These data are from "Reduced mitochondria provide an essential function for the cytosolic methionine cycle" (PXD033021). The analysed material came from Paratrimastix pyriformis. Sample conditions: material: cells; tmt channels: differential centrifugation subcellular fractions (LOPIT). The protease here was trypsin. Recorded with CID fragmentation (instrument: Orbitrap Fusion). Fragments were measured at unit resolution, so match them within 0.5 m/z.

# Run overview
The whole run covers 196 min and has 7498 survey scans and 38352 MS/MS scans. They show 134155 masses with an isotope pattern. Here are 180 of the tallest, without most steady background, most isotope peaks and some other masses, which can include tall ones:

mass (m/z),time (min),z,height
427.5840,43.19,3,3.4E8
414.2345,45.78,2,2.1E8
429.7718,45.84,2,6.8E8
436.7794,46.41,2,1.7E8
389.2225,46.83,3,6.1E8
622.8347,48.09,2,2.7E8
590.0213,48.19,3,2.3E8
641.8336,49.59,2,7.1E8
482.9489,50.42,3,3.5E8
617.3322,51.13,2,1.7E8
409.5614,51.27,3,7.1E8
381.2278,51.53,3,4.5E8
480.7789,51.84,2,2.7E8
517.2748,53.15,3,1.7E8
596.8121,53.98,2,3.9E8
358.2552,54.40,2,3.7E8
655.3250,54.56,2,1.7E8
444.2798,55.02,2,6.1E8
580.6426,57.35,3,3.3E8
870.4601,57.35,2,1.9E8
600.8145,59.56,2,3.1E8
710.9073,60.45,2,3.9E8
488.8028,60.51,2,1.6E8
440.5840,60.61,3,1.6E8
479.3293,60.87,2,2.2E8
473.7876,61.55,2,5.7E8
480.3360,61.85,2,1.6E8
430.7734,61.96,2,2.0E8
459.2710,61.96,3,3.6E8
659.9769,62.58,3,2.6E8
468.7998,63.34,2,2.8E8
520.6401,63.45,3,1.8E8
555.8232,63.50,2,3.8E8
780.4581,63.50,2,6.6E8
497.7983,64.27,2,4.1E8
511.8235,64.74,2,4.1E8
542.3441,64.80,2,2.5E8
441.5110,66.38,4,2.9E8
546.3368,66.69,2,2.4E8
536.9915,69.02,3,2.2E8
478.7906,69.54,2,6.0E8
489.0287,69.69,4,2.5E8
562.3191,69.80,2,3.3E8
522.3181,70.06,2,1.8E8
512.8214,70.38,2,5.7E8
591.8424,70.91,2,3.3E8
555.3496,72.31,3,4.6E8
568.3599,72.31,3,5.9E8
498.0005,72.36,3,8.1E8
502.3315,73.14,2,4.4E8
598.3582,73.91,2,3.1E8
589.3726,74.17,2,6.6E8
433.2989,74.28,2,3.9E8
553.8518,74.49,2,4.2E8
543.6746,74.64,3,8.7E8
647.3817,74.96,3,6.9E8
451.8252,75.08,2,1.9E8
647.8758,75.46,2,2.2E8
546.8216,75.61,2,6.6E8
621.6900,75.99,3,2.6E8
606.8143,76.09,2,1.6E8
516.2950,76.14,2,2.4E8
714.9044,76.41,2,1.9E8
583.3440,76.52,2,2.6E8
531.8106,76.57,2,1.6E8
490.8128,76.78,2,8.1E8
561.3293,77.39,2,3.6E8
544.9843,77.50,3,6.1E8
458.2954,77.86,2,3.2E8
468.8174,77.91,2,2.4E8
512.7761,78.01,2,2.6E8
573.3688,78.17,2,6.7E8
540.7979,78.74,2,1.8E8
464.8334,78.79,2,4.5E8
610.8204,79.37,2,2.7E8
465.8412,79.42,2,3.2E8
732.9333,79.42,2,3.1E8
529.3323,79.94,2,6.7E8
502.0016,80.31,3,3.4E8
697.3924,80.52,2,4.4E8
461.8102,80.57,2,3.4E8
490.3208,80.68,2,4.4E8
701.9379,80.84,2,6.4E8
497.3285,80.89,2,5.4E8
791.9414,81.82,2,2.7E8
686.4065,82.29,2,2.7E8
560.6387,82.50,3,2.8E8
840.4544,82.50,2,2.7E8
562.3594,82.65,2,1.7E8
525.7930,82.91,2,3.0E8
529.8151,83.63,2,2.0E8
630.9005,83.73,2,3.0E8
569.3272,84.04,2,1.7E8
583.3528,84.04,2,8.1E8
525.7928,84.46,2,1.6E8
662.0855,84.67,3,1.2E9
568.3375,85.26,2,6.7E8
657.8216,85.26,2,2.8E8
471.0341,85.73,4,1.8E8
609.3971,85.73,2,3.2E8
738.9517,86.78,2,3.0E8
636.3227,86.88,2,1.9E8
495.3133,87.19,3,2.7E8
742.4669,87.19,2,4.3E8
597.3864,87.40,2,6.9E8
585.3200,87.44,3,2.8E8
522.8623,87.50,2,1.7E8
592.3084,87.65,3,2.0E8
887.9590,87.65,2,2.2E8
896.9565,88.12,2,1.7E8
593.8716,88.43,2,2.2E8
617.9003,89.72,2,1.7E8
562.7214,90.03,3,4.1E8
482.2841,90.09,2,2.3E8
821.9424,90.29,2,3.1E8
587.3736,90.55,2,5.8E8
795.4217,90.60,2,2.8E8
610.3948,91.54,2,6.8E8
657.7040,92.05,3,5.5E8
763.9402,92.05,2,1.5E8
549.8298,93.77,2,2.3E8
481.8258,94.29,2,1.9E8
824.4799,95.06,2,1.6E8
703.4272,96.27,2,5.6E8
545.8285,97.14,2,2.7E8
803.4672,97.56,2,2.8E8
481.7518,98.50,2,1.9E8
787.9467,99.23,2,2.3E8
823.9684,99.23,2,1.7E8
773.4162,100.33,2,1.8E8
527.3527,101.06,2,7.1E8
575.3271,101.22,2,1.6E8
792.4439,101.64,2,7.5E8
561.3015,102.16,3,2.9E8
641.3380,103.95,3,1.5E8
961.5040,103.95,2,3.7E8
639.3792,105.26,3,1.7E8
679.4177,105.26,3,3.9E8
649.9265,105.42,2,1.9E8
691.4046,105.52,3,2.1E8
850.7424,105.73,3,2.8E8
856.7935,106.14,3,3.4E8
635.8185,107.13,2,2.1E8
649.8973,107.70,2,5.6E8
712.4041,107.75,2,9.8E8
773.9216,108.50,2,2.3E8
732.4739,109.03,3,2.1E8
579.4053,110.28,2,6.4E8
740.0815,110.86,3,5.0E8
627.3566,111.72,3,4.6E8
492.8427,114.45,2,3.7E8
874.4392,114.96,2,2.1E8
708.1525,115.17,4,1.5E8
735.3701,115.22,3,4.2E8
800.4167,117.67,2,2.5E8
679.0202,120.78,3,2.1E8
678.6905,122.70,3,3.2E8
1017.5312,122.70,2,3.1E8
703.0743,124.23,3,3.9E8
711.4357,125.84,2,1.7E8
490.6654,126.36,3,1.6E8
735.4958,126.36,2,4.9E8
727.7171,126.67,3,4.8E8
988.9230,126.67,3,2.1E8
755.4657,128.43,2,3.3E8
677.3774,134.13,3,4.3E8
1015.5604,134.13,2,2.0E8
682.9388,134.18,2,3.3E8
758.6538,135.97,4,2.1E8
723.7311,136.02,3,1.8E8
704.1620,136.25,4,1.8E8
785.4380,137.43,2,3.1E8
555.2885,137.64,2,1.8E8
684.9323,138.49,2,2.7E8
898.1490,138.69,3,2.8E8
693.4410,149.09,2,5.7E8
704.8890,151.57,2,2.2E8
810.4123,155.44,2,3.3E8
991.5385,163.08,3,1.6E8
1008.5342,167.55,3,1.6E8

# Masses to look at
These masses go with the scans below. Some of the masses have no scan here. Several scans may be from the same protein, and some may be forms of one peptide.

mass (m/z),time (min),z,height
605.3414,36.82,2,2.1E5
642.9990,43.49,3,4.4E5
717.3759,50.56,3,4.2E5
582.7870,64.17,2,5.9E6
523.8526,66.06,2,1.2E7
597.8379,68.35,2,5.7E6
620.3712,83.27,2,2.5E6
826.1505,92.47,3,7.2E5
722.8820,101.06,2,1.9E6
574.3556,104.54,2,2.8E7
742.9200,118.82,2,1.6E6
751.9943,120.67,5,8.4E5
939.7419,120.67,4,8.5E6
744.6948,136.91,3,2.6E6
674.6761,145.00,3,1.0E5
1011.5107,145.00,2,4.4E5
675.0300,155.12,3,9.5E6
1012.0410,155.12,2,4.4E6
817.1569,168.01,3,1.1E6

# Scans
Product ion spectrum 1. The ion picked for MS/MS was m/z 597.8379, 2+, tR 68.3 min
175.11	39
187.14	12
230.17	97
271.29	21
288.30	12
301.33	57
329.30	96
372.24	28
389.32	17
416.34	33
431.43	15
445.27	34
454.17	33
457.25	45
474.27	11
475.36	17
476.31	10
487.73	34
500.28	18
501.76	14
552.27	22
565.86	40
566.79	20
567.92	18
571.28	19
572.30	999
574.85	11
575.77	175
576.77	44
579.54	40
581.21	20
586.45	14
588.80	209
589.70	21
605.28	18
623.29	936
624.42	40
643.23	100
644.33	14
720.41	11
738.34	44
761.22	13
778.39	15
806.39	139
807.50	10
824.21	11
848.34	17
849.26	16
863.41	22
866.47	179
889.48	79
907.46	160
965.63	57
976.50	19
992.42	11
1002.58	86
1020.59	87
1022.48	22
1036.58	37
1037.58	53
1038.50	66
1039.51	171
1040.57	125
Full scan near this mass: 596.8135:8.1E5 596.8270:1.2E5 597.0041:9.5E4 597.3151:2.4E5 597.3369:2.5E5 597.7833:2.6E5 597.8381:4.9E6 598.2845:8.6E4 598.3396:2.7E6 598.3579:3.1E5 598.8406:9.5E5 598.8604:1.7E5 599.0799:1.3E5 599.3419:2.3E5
First choice: (tmt)-VQDAYTIR
Estimated confidence: confident, 99%
From: Histidine ammonia-lyase (PAPYR_117, A0ABQ8UWS1)
Peak assignments:
175.11: y1+
271.29: y2-NH3+
301.33: a1+
329.30: b1+
372.24: y3-NH3+
457.25: b2+
552.27: y4+
572.30: b3+
588.80: precursor-H2O++
623.29: y5+
624.42: y5+ M+1
643.23: b4+
644.33: b4+ M+1
738.34: y6+
806.39: b5+
807.50: b5+ M+1
866.47: y7+
889.48: b6-H2O+
907.46: b6+
1002.58: b7-H2O+
1020.59: b7+

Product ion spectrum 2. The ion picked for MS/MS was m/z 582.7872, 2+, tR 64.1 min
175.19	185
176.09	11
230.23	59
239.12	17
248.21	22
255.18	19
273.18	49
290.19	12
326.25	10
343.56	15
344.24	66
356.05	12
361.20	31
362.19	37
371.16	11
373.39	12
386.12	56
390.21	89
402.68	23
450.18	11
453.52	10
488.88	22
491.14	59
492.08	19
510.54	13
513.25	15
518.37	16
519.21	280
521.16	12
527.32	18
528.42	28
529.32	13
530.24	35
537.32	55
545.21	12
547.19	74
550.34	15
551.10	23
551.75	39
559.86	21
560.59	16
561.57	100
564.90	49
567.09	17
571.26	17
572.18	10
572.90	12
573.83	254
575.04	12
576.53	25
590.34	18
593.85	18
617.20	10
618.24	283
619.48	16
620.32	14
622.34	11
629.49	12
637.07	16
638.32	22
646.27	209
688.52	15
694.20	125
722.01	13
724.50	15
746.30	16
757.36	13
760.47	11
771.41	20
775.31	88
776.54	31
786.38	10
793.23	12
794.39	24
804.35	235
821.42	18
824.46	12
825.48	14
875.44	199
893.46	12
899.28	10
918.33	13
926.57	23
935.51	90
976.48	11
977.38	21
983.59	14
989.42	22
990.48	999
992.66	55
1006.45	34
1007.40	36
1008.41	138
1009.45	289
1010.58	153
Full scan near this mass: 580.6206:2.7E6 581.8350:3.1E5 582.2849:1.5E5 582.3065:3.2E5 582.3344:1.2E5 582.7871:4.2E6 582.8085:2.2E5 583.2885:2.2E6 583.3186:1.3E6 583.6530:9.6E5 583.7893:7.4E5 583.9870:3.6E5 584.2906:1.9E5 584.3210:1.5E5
First choice: (tmt)-C(cam)EVWADR
Estimated confidence: confident, 99%
From: Histidine ammonia-lyase (PAPYR_117, A0ABQ8UWS1)
Peak assignments:
175.19: y1+
273.18: y2-NH3+
361.20: y3+
362.19: a1+
390.21: b1+
491.14: a2+
519.21: b2+
530.24: y4-NH3+
547.19: y4+
573.83: precursor-H2O++
618.24: b3+
646.27: y5+
775.31: y6+
804.35: b4+
875.44: b5+
990.48: b6+

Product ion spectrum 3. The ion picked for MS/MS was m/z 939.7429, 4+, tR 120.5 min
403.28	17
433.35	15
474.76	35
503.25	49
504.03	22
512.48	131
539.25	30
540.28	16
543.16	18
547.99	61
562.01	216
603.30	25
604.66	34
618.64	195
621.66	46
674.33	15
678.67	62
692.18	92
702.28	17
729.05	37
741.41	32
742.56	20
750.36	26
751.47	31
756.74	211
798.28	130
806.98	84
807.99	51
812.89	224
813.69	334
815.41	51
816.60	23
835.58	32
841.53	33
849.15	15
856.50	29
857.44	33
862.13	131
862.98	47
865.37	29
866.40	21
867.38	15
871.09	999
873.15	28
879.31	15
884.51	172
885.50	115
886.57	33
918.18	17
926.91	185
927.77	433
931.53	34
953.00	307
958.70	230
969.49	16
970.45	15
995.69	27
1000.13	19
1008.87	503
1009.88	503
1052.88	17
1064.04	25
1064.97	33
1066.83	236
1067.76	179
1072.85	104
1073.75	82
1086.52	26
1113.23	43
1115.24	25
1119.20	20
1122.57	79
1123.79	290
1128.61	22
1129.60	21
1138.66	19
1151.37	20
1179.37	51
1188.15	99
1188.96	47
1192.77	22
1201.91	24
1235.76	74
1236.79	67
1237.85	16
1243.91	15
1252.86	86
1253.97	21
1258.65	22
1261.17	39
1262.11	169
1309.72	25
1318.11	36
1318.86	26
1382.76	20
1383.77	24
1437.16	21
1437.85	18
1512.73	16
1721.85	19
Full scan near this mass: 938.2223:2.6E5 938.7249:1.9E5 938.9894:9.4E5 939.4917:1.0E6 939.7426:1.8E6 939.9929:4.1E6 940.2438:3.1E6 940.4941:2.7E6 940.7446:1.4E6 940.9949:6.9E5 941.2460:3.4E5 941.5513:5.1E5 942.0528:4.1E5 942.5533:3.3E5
First choice: (tmt)-GHDYYTGVIFETQYIDPATNK(tmt)PLATVGGGGR
Estimated confidence: confident, 99%
From: Histidine ammonia-lyase (PAPYR_117, A0ABQ8UWS1)
Peak assignments:
512.48: b7++
539.25: b3+
562.01: b8++
603.30: y7+
618.64: y17+++ or b9++
692.18: b10++
729.05: y13++
756.74: b11++
806.98: b12++
812.89: y15++
865.37: b5+
884.51: y10+
885.50: y10+ M+1
926.91: y17++
1008.87: y18++ or b15++
1066.83: b16++
1072.85: y19++
1122.57: b8+
1235.76: b9+
1236.79: b9+ M+1
1261.17: y22++

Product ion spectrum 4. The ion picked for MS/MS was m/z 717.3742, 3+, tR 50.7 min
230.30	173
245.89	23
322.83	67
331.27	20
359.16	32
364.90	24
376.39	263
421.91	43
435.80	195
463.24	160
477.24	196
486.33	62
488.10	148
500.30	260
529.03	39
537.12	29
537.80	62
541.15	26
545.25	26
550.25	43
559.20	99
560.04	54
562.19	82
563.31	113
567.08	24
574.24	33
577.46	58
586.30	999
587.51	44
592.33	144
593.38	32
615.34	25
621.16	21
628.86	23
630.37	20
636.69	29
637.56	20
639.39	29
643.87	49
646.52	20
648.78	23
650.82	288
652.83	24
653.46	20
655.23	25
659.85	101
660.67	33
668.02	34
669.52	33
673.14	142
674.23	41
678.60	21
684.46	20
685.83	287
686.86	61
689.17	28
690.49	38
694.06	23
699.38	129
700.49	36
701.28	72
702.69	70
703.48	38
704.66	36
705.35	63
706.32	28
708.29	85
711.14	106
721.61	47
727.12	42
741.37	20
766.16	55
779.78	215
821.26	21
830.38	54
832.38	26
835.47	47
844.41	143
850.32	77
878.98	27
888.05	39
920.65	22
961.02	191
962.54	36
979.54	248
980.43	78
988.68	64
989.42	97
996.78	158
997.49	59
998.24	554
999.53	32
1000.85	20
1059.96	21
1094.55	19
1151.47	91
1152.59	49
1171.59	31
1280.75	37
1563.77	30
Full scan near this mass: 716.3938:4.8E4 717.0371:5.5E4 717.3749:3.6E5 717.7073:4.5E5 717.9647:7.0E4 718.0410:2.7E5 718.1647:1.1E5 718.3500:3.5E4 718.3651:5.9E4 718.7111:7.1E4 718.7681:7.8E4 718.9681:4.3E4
First choice: (tmt)-K(tmt)GPEEGDEEEESK(tmt)
Estimated confidence: confident, 99%
From: Histidine ammonia-lyase (PAPYR_117, A0ABQ8UWS1)
Peak assignments:
376.39: y1+
435.80: b4++
463.24: y2+
500.30: b5++
529.03: b6++
586.30: b7++
592.33: y3+
593.38: y3+ M+1
650.82: b8++
705.35: y10++
741.37: b3+
779.78: b10++
832.38: y5-H2O+
844.41: b11++
850.32: y5+
888.05: b12++
979.54: y6+
980.43: y6+ M+1
999.53: b5+
1094.55: y7+
1151.47: y8+
1152.59: y8+ M+1
1171.59: b7+
1280.75: y9+
1563.77: y12+

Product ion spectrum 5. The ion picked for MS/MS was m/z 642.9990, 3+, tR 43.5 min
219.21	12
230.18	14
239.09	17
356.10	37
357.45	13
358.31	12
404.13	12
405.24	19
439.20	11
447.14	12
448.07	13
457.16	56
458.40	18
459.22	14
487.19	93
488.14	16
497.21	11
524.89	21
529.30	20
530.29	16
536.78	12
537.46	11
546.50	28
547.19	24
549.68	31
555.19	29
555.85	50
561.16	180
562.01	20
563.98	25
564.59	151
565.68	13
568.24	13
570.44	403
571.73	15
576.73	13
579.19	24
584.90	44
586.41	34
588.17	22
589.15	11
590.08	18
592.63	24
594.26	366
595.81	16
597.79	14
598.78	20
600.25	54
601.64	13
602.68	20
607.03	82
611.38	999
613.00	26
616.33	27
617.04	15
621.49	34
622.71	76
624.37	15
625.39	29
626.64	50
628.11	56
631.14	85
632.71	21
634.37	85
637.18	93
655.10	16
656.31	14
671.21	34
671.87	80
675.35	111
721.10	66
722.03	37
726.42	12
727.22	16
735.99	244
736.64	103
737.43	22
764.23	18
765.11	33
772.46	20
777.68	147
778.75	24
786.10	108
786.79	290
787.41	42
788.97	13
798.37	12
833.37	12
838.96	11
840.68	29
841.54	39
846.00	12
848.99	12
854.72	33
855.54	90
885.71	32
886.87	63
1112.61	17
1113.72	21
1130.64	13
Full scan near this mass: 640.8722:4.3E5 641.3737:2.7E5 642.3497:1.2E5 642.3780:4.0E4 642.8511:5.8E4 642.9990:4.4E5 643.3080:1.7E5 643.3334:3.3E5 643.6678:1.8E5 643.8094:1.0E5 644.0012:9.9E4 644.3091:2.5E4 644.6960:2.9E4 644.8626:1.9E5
First choice: (tmt)-QEPAAEK(tmt)EETHAE
Estimated confidence: confident, 99%
From: Serine/arginine-rich splicing factor 4 (PAPYR_10565, A0ABQ8U5N9)
Peak assignments:
356.10: y3+
457.16: y4+
487.19: b2+
488.14: b2+ M+1
570.44: b11+++
594.26: b12+++
607.03: b7++
721.10: y11++
735.99: b9++
777.68: b10-H2O++
786.79: b10++

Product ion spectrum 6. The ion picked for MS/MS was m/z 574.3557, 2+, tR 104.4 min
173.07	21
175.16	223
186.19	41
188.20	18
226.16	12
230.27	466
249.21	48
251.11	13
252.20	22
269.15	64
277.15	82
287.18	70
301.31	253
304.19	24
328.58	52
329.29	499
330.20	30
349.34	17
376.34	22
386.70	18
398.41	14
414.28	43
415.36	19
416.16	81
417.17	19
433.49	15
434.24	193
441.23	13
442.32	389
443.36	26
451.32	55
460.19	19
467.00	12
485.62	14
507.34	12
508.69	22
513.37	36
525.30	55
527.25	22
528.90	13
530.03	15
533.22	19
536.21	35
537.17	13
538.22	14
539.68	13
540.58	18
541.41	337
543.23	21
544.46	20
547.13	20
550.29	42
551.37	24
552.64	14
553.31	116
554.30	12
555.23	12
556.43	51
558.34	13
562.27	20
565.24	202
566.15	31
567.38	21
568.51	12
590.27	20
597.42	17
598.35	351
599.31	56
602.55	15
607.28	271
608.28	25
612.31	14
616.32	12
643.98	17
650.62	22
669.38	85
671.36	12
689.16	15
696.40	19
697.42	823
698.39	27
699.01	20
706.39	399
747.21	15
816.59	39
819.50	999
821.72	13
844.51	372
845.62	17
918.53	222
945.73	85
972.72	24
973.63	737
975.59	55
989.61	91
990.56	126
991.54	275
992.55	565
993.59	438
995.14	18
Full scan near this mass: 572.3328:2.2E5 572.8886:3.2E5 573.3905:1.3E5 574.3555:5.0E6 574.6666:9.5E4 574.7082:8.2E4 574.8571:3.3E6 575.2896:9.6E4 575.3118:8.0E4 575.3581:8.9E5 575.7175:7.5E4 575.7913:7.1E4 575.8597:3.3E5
First choice: (tmt)-VIVGVFER
Estimated confidence: confident, 99%
From: Histidine ammonia-lyase (PAPYR_117, A0ABQ8UWS1)
Peak assignments:
175.16: y1+
287.18: y2-NH3+
301.31: a1+
304.19: y2+
329.29: b1+
414.28: a2+
434.24: y3-NH3+
442.32: b2+
443.36: b2+ M+1
451.32: y3+
513.37: a3+
541.41: b3+
550.29: y4+
565.24: precursor-H2O++
590.27: y5-NH3+
598.35: b4+
599.31: b4+ M+1
607.28: y5+
608.28: y5+ M+1
697.42: b5+
698.39: b5+ M+1
706.39: y6+
816.59: a6+
819.50: y7+
844.51: b6+
845.62: b6+ M+1
973.63: b7+

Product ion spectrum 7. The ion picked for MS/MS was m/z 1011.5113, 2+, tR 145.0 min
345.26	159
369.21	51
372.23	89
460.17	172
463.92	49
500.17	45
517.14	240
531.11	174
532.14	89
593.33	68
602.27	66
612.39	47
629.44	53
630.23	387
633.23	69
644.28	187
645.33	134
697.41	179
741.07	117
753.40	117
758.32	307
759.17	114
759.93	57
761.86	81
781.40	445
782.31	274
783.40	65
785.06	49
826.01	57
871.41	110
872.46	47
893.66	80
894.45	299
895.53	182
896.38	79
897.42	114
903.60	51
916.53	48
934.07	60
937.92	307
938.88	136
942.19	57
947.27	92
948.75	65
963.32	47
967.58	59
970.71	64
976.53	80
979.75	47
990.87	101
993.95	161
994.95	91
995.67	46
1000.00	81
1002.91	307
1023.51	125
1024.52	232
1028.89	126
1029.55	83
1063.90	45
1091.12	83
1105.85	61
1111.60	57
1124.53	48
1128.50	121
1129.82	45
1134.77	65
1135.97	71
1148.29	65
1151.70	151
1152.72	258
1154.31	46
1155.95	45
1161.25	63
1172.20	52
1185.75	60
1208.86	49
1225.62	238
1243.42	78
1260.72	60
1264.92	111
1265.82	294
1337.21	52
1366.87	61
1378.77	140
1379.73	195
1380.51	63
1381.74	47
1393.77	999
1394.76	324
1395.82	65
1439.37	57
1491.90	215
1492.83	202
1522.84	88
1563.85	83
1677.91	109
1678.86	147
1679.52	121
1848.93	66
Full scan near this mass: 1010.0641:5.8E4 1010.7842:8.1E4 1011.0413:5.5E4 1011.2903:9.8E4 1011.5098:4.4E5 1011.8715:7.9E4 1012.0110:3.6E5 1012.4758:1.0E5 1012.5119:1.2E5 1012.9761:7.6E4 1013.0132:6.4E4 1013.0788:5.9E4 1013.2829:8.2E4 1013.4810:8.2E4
First choice: (ac)-SELEQELQELHIADAVR
Estimated confidence: confident, 98%
From: Uncharacterized protein (PAPYR_3383, A0ABQ8UQ05)
Peak assignments:
345.26: y3+
372.23: b3+
460.17: y4+
531.11: y5+
612.39: b5-NH3+
629.44: b5+
644.28: y6+
697.41: y12++
758.32: b6+
759.17: b6+ M+1
781.40: y7+
782.31: y7+ M+1
826.01: y14++
871.41: b7+
872.46: b7+ M+1
894.45: y8+
895.53: y8+ M+1
937.92: y16-H2O++
947.27: y16++
1002.91: precursor-H2O++
1023.51: y9+
1111.60: b9-NH3+
1128.50: b9+
1151.70: y10+
1264.92: y11+
1378.77: b11+
1393.77: y12+
1394.76: y12+ M+1
1491.90: b12+
1492.83: b12+ M+1
1677.91: b14+

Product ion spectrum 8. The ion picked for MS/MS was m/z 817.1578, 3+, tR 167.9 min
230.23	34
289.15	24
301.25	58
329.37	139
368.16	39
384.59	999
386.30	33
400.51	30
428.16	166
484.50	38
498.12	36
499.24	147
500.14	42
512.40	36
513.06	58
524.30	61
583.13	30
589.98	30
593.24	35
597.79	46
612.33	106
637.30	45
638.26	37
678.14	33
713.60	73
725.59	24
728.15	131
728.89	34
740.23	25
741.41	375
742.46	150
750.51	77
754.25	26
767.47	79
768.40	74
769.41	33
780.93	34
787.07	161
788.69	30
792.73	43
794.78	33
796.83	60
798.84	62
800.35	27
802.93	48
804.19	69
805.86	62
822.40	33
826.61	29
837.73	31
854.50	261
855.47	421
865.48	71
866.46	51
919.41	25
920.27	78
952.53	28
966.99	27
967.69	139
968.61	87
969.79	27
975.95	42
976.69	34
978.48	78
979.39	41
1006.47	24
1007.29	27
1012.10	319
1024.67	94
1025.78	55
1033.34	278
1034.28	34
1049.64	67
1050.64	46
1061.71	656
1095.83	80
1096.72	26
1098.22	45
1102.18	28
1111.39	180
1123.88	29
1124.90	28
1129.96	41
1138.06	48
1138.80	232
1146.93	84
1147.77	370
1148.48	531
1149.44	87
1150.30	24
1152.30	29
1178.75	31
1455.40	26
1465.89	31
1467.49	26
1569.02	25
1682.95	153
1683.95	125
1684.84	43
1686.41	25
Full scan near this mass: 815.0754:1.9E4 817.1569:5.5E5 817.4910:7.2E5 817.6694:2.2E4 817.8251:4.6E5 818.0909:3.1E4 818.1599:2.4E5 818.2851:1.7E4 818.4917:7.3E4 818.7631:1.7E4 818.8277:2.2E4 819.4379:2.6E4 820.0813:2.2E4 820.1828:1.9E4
First choice: (tmt)-VVALELLGAC(cam)QALDILRPLR
Estimated confidence: confident, 99%
From: Histidine ammonia-lyase (PAPYR_117, A0ABQ8UWS1)
Peak assignments:
301.25: a1+
329.37: b1+
368.16: y3-NH3+
384.59: y6++
428.16: b2+
499.24: b3+
500.14: b3+ M+1
524.30: y4-NH3+
597.79: y10++
612.33: b4+
728.15: b12++
741.41: b5+
742.46: b5+ M+1
767.47: y6+
854.50: b6+
855.47: y15++
865.48: y7-NH3+
866.46: y7-NH3+ M+1
967.69: b7+
968.61: b7+ M+1
1024.67: b8+
1025.78: b8+ M+1
1033.34: b17++
1049.64: y9-NH3+
1050.64: y9-NH3+ M+1
1095.83: b9+
1096.72: b9+ M+1
1682.95: b14+
1683.95: b14+ M+1

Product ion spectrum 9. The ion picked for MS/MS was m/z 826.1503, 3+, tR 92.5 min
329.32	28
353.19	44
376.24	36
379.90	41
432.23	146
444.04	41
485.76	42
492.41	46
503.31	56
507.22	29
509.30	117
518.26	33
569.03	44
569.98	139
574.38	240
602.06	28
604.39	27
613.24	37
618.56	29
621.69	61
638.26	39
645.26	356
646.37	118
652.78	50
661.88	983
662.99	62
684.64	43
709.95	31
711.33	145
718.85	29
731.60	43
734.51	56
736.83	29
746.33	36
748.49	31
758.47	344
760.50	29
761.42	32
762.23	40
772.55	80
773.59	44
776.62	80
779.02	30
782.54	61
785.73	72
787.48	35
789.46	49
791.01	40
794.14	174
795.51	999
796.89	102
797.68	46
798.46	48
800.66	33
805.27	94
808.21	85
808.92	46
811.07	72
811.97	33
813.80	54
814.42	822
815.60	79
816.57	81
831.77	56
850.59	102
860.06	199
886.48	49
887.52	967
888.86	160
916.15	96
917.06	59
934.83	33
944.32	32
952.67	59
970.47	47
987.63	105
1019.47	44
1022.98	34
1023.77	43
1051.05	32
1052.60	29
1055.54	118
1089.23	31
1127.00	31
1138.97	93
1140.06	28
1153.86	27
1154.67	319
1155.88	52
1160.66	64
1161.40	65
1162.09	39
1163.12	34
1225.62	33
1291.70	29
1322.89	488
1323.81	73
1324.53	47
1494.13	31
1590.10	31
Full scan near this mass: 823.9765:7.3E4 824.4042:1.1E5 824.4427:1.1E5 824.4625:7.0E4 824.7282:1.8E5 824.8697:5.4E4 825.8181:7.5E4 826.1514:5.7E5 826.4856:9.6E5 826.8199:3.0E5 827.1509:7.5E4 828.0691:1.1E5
First choice: no reliable match

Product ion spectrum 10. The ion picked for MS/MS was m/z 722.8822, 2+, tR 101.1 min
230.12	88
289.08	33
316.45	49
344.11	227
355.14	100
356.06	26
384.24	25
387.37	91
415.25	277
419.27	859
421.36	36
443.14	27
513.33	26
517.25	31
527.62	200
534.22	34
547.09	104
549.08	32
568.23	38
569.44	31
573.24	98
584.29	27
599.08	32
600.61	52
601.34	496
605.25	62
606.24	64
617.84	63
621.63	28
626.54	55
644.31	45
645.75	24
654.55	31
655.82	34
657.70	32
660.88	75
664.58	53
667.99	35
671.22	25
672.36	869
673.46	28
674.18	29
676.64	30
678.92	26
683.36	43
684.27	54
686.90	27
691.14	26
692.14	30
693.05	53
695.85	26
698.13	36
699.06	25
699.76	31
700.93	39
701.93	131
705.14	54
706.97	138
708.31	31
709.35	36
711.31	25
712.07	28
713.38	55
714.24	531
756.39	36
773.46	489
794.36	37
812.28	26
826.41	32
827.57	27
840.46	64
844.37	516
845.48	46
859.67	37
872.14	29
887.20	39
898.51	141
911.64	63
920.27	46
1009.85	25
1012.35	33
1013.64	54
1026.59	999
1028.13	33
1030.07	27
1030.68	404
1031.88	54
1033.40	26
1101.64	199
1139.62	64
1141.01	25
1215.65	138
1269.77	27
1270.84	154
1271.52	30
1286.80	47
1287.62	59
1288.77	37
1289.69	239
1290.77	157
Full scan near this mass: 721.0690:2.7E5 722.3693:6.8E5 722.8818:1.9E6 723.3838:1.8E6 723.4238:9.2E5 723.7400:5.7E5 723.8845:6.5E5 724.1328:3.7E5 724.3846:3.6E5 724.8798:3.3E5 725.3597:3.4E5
First choice: (tmt)-NAWAPAADIMR
Estimated confidence: confident, 99%
From: Histidine ammonia-lyase (PAPYR_117, A0ABQ8UWS1)
Peak assignments:
344.11: b1+
387.37: a2+ or y7++
415.25: b2+
419.27: y3+
517.25: y4-NH3+
534.22: y4+
573.24: a3+
584.29: b3-NH3+
601.34: b3+
605.25: y5+
644.31: a4+
672.36: b4+
673.46: b4+ M+1
714.24: precursor-H2O++
756.39: y7-NH3+
773.46: y7+
826.41: y8-H2O+
840.46: b6+
844.37: y8+
845.48: y8+ M+1
911.64: b7+
1026.59: b8+
1030.68: y9+
1101.64: y10+
1139.62: b9+
1270.84: b10+

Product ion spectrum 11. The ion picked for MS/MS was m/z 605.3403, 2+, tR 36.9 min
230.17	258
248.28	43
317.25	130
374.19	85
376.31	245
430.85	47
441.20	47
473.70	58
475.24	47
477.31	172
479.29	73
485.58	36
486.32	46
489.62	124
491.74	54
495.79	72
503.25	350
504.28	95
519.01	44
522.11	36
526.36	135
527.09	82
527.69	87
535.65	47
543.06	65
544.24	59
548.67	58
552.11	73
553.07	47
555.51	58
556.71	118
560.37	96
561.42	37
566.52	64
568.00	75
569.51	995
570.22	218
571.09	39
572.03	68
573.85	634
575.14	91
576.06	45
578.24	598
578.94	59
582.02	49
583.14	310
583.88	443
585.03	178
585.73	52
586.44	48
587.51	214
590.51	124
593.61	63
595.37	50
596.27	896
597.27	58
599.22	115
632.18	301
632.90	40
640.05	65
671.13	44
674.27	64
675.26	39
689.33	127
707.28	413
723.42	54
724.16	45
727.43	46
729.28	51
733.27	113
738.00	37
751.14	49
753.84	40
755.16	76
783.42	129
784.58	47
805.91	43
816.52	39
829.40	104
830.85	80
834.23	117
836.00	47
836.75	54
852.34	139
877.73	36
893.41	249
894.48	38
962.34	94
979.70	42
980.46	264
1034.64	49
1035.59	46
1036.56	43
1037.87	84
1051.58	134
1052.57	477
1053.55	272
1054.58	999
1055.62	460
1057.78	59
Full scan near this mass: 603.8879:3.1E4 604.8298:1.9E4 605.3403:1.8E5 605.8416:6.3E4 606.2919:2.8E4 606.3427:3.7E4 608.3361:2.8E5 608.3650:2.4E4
First choice: (tmt)-SGEETTK(tmt)
Estimated confidence: confident, 99%
From: Histidine ammonia-lyase (PAPYR_117, A0ABQ8UWS1)
Peak assignments:
317.25: b1+
374.19: b2+
376.31: y1+
475.24: a3+
477.31: y2+
503.25: b3+
504.28: b3+ M+1
560.37: y3-H2O+
578.24: y3+
596.27: precursor-H2O++
632.18: b4+
689.33: y4-H2O+
707.28: y4+
733.27: b5+
834.23: b6+
893.41: y6+
894.48: y6+ M+1

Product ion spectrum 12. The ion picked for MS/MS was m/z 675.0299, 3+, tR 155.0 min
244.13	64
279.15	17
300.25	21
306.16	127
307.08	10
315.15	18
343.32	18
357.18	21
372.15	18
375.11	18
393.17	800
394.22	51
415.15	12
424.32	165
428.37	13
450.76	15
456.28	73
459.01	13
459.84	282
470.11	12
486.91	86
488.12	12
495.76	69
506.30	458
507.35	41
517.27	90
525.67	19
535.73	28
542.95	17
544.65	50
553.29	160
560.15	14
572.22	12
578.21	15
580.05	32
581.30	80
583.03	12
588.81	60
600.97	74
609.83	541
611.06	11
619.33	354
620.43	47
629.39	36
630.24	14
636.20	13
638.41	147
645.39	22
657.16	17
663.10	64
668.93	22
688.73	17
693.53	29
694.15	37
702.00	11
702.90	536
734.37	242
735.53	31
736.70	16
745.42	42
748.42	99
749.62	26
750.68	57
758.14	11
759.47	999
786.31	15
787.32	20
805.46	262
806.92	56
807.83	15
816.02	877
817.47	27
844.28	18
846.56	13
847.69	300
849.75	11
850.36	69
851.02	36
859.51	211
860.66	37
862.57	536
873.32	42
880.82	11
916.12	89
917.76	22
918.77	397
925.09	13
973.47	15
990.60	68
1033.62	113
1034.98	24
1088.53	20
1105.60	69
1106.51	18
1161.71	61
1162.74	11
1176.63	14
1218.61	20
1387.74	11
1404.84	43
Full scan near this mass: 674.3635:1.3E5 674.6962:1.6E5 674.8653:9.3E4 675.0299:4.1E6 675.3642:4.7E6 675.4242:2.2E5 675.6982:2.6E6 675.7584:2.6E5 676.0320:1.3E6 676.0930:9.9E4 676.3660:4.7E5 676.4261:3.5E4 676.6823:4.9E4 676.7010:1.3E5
First choice: (tmt)-LIYDLADQGGEILSMR
Estimated confidence: confident, 99%
From: Histidine ammonia-lyase (PAPYR_117, A0ABQ8UWS1)
Peak assignments:
306.16: y2+
393.17: y3+
394.22: y3+ M+1
424.32: b5++
456.28: b2+
459.84: b6++
486.91: y9-H2O++
495.76: y9++
506.30: y4+
507.35: y4+ M+1
517.27: b7++
553.29: y10++
581.30: b8++
588.81: y11++
600.97: b9-H2O++
609.83: b9++
619.33: y5+
620.43: y5+ M+1
629.39: b10-H2O++
638.41: b10++
645.39: y12++
702.90: y13++ or b11++
734.37: b4+
735.53: b4+ M+1
748.42: y6+
749.62: y6+ M+1
759.47: b12++
805.46: y7+
806.92: b13-H2O++
816.02: b13++
847.69: b5+
859.51: b14++
862.57: y8+
916.12: b15-H2O++
990.60: y9+
1033.62: b7+
1105.60: y10+
1106.51: y10+ M+1
1161.71: b8+
1162.74: b8+ M+1
1176.63: y11+

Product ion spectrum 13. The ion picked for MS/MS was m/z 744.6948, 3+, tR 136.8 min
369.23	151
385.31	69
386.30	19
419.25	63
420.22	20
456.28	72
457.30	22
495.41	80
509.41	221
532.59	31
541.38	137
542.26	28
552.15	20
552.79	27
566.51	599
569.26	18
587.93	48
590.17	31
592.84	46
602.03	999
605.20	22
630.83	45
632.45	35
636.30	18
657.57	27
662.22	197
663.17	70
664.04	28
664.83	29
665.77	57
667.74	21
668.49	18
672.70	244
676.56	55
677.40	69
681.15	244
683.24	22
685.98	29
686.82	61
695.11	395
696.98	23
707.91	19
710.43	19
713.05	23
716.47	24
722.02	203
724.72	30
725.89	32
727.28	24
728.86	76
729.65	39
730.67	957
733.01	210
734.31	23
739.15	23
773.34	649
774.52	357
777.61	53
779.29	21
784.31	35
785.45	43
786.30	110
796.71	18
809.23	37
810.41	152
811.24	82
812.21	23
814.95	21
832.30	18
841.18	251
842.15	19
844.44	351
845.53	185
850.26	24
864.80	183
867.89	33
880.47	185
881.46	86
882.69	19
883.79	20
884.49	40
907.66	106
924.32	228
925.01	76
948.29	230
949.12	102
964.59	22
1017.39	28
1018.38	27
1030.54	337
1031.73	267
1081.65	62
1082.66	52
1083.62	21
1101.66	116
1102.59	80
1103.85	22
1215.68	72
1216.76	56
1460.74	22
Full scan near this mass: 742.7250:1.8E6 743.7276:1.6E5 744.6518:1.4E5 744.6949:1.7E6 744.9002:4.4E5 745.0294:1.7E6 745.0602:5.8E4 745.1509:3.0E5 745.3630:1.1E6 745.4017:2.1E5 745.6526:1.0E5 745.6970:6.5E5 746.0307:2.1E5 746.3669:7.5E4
Relative to scan 10, the neutral mass is about 787.31 Da heavier. Recurring here: that scan's y3+, y5+, y7+, y8+, y9+ and y10+.
First choice: (tmt)-MWDFAHNAWAPAADIMR
Estimated confidence: confident, 99%
From: Histidine ammonia-lyase (PAPYR_117, A0ABQ8UWS1)
Peak assignments:
419.25: y3+
420.22: y3+ M+1
509.41: b6++
566.51: b7++
602.03: b8++
605.20: y5+
662.22: b3+
663.17: b3+ M+1
695.11: b9++
730.67: b10++
773.34: y7+
774.52: y7+ M+1
786.30: y14++
841.18: b13-H2O++
844.44: y8+
845.53: y8+ M+1
880.47: b5+
881.46: b5+ M+1
907.66: b14++
1017.39: b6+
1030.54: y9+
1031.73: y9+ M+1
1101.66: y10+
1102.59: y10+ M+1
1215.68: y11+
1216.76: y11+ M+1

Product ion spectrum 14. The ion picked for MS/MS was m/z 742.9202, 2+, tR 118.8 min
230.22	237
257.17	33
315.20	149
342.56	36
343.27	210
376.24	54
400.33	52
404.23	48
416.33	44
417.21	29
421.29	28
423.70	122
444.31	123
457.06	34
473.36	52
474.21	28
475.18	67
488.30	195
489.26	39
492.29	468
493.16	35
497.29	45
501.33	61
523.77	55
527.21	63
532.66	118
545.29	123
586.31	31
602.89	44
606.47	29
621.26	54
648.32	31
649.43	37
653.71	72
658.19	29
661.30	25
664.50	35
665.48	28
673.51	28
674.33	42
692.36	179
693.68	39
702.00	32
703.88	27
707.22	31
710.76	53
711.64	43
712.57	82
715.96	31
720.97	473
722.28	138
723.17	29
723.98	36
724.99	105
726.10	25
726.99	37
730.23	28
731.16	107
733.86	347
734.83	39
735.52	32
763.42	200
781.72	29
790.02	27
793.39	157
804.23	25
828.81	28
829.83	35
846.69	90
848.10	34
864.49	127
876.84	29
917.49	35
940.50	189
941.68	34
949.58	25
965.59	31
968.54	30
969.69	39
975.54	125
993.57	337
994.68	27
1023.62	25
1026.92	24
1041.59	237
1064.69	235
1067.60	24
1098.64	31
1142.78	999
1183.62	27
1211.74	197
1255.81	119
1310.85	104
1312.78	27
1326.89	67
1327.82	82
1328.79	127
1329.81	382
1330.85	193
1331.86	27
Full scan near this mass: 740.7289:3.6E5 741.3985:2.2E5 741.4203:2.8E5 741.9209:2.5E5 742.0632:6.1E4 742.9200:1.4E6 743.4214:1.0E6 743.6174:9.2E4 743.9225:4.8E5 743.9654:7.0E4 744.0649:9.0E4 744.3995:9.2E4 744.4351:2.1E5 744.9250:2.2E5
First choice: (tmt)-ITTFATEAFVR
Estimated confidence: confident, 99%
From: Histidine ammonia-lyase (PAPYR_117, A0ABQ8UWS1)
Peak assignments:
257.17: y2-NH3+
315.20: a1+
343.27: b1+
404.23: y3-NH3+
416.33: a2+
421.29: y3+
444.31: b2+
492.29: y4+
493.16: y4+ M+1
545.29: b3+
621.26: y5+
664.50: a4+
674.33: b4-H2O+
692.36: b4+
722.28: y6+
723.17: y6+ M+1
733.86: precursor-H2O++
763.42: b5+
793.39: y7+
864.49: b6+
940.50: y8+
941.68: y8+ M+1
965.59: a7+
975.54: b7-H2O+
993.57: b7+
994.68: b7+ M+1
1023.62: y9-H2O+
1041.59: y9+
1064.69: b8+
1142.78: y10+
1183.62: a9+
1211.74: b9+
1310.85: b10+

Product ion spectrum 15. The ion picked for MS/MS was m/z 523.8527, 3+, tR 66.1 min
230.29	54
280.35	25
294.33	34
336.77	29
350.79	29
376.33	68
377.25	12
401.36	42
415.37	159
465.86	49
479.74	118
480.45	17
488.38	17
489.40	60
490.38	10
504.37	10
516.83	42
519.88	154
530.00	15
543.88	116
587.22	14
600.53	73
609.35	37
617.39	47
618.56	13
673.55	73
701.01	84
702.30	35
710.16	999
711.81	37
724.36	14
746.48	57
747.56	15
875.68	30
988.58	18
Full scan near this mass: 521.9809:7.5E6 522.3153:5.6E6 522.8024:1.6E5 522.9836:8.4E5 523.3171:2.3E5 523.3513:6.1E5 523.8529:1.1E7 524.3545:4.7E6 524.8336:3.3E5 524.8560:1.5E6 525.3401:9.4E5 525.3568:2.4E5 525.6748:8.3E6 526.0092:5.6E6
First choice: no reliable match

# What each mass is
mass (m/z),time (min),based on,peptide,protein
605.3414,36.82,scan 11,(tmt)-SGEETTK(tmt),Histidine ammonia-lyase (A0ABQ8UWS1)
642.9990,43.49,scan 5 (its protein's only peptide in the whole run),(tmt)-QEPAAEK(tmt)EETHAE,Serine/arginine-rich splicing factor 4 (A0ABQ8U5N9) (rests on one peptide)
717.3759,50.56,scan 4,(tmt)-K(tmt)GPEEGDEEEESK(tmt),Histidine ammonia-lyase (A0ABQ8UWS1)
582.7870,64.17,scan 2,(tmt)-C(cam)EVWADR,Histidine ammonia-lyase (A0ABQ8UWS1)
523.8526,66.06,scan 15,unlabelled,-
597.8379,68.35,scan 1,(tmt)-VQDAYTIR,Histidine ammonia-lyase (A0ABQ8UWS1)
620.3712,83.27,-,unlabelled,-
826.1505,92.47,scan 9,unlabelled,-
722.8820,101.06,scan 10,(tmt)-NAWAPAADIMR,Histidine ammonia-lyase (A0ABQ8UWS1)
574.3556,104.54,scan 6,(tmt)-VIVGVFER,Histidine ammonia-lyase (A0ABQ8UWS1)
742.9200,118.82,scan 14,(tmt)-ITTFATEAFVR,Histidine ammonia-lyase (A0ABQ8UWS1)
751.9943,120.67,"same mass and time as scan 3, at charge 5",(tmt)-GHDYYTGVIFETQYIDPATNK(tmt)PLATVGGGGR,Histidine ammonia-lyase (A0ABQ8UWS1)
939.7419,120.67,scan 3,(tmt)-GHDYYTGVIFETQYIDPATNK(tmt)PLATVGGGGR,Histidine ammonia-lyase (A0ABQ8UWS1)
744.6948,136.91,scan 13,(tmt)-MWDFAHNAWAPAADIMR,Histidine ammonia-lyase (A0ABQ8UWS1)
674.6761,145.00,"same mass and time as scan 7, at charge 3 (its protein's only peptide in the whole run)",(ac)-SELEQELQELHIADAVR,Uncharacterized protein (A0ABQ8UQ05) (rests on one peptide)
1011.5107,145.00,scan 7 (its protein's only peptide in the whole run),(ac)-SELEQELQELHIADAVR,Uncharacterized protein (A0ABQ8UQ05) (rests on one peptide)
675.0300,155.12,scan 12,(tmt)-LIYDLADQGGEILSMR,Histidine ammonia-lyase (A0ABQ8UWS1)
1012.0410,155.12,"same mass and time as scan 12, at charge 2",(tmt)-LIYDLADQGGEILSMR,Histidine ammonia-lyase (A0ABQ8UWS1)
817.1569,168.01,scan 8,(tmt)-VVALELLGAC(cam)QALDILRPLR,Histidine ammonia-lyase (A0ABQ8UWS1)

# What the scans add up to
- Scans 1, 2, 3, 4, 6, 8, 10, 11, 12, 13 and 14: 11 peptides of Histidine ammonia-lyase (PAPYR_117, A0ABQ8UWS1). These scans cover residues 169-185, 209-219, 284-291, 437-456, 571-583, 614-621, 642-664, 864-894 and 974-980 of its 1063 residues.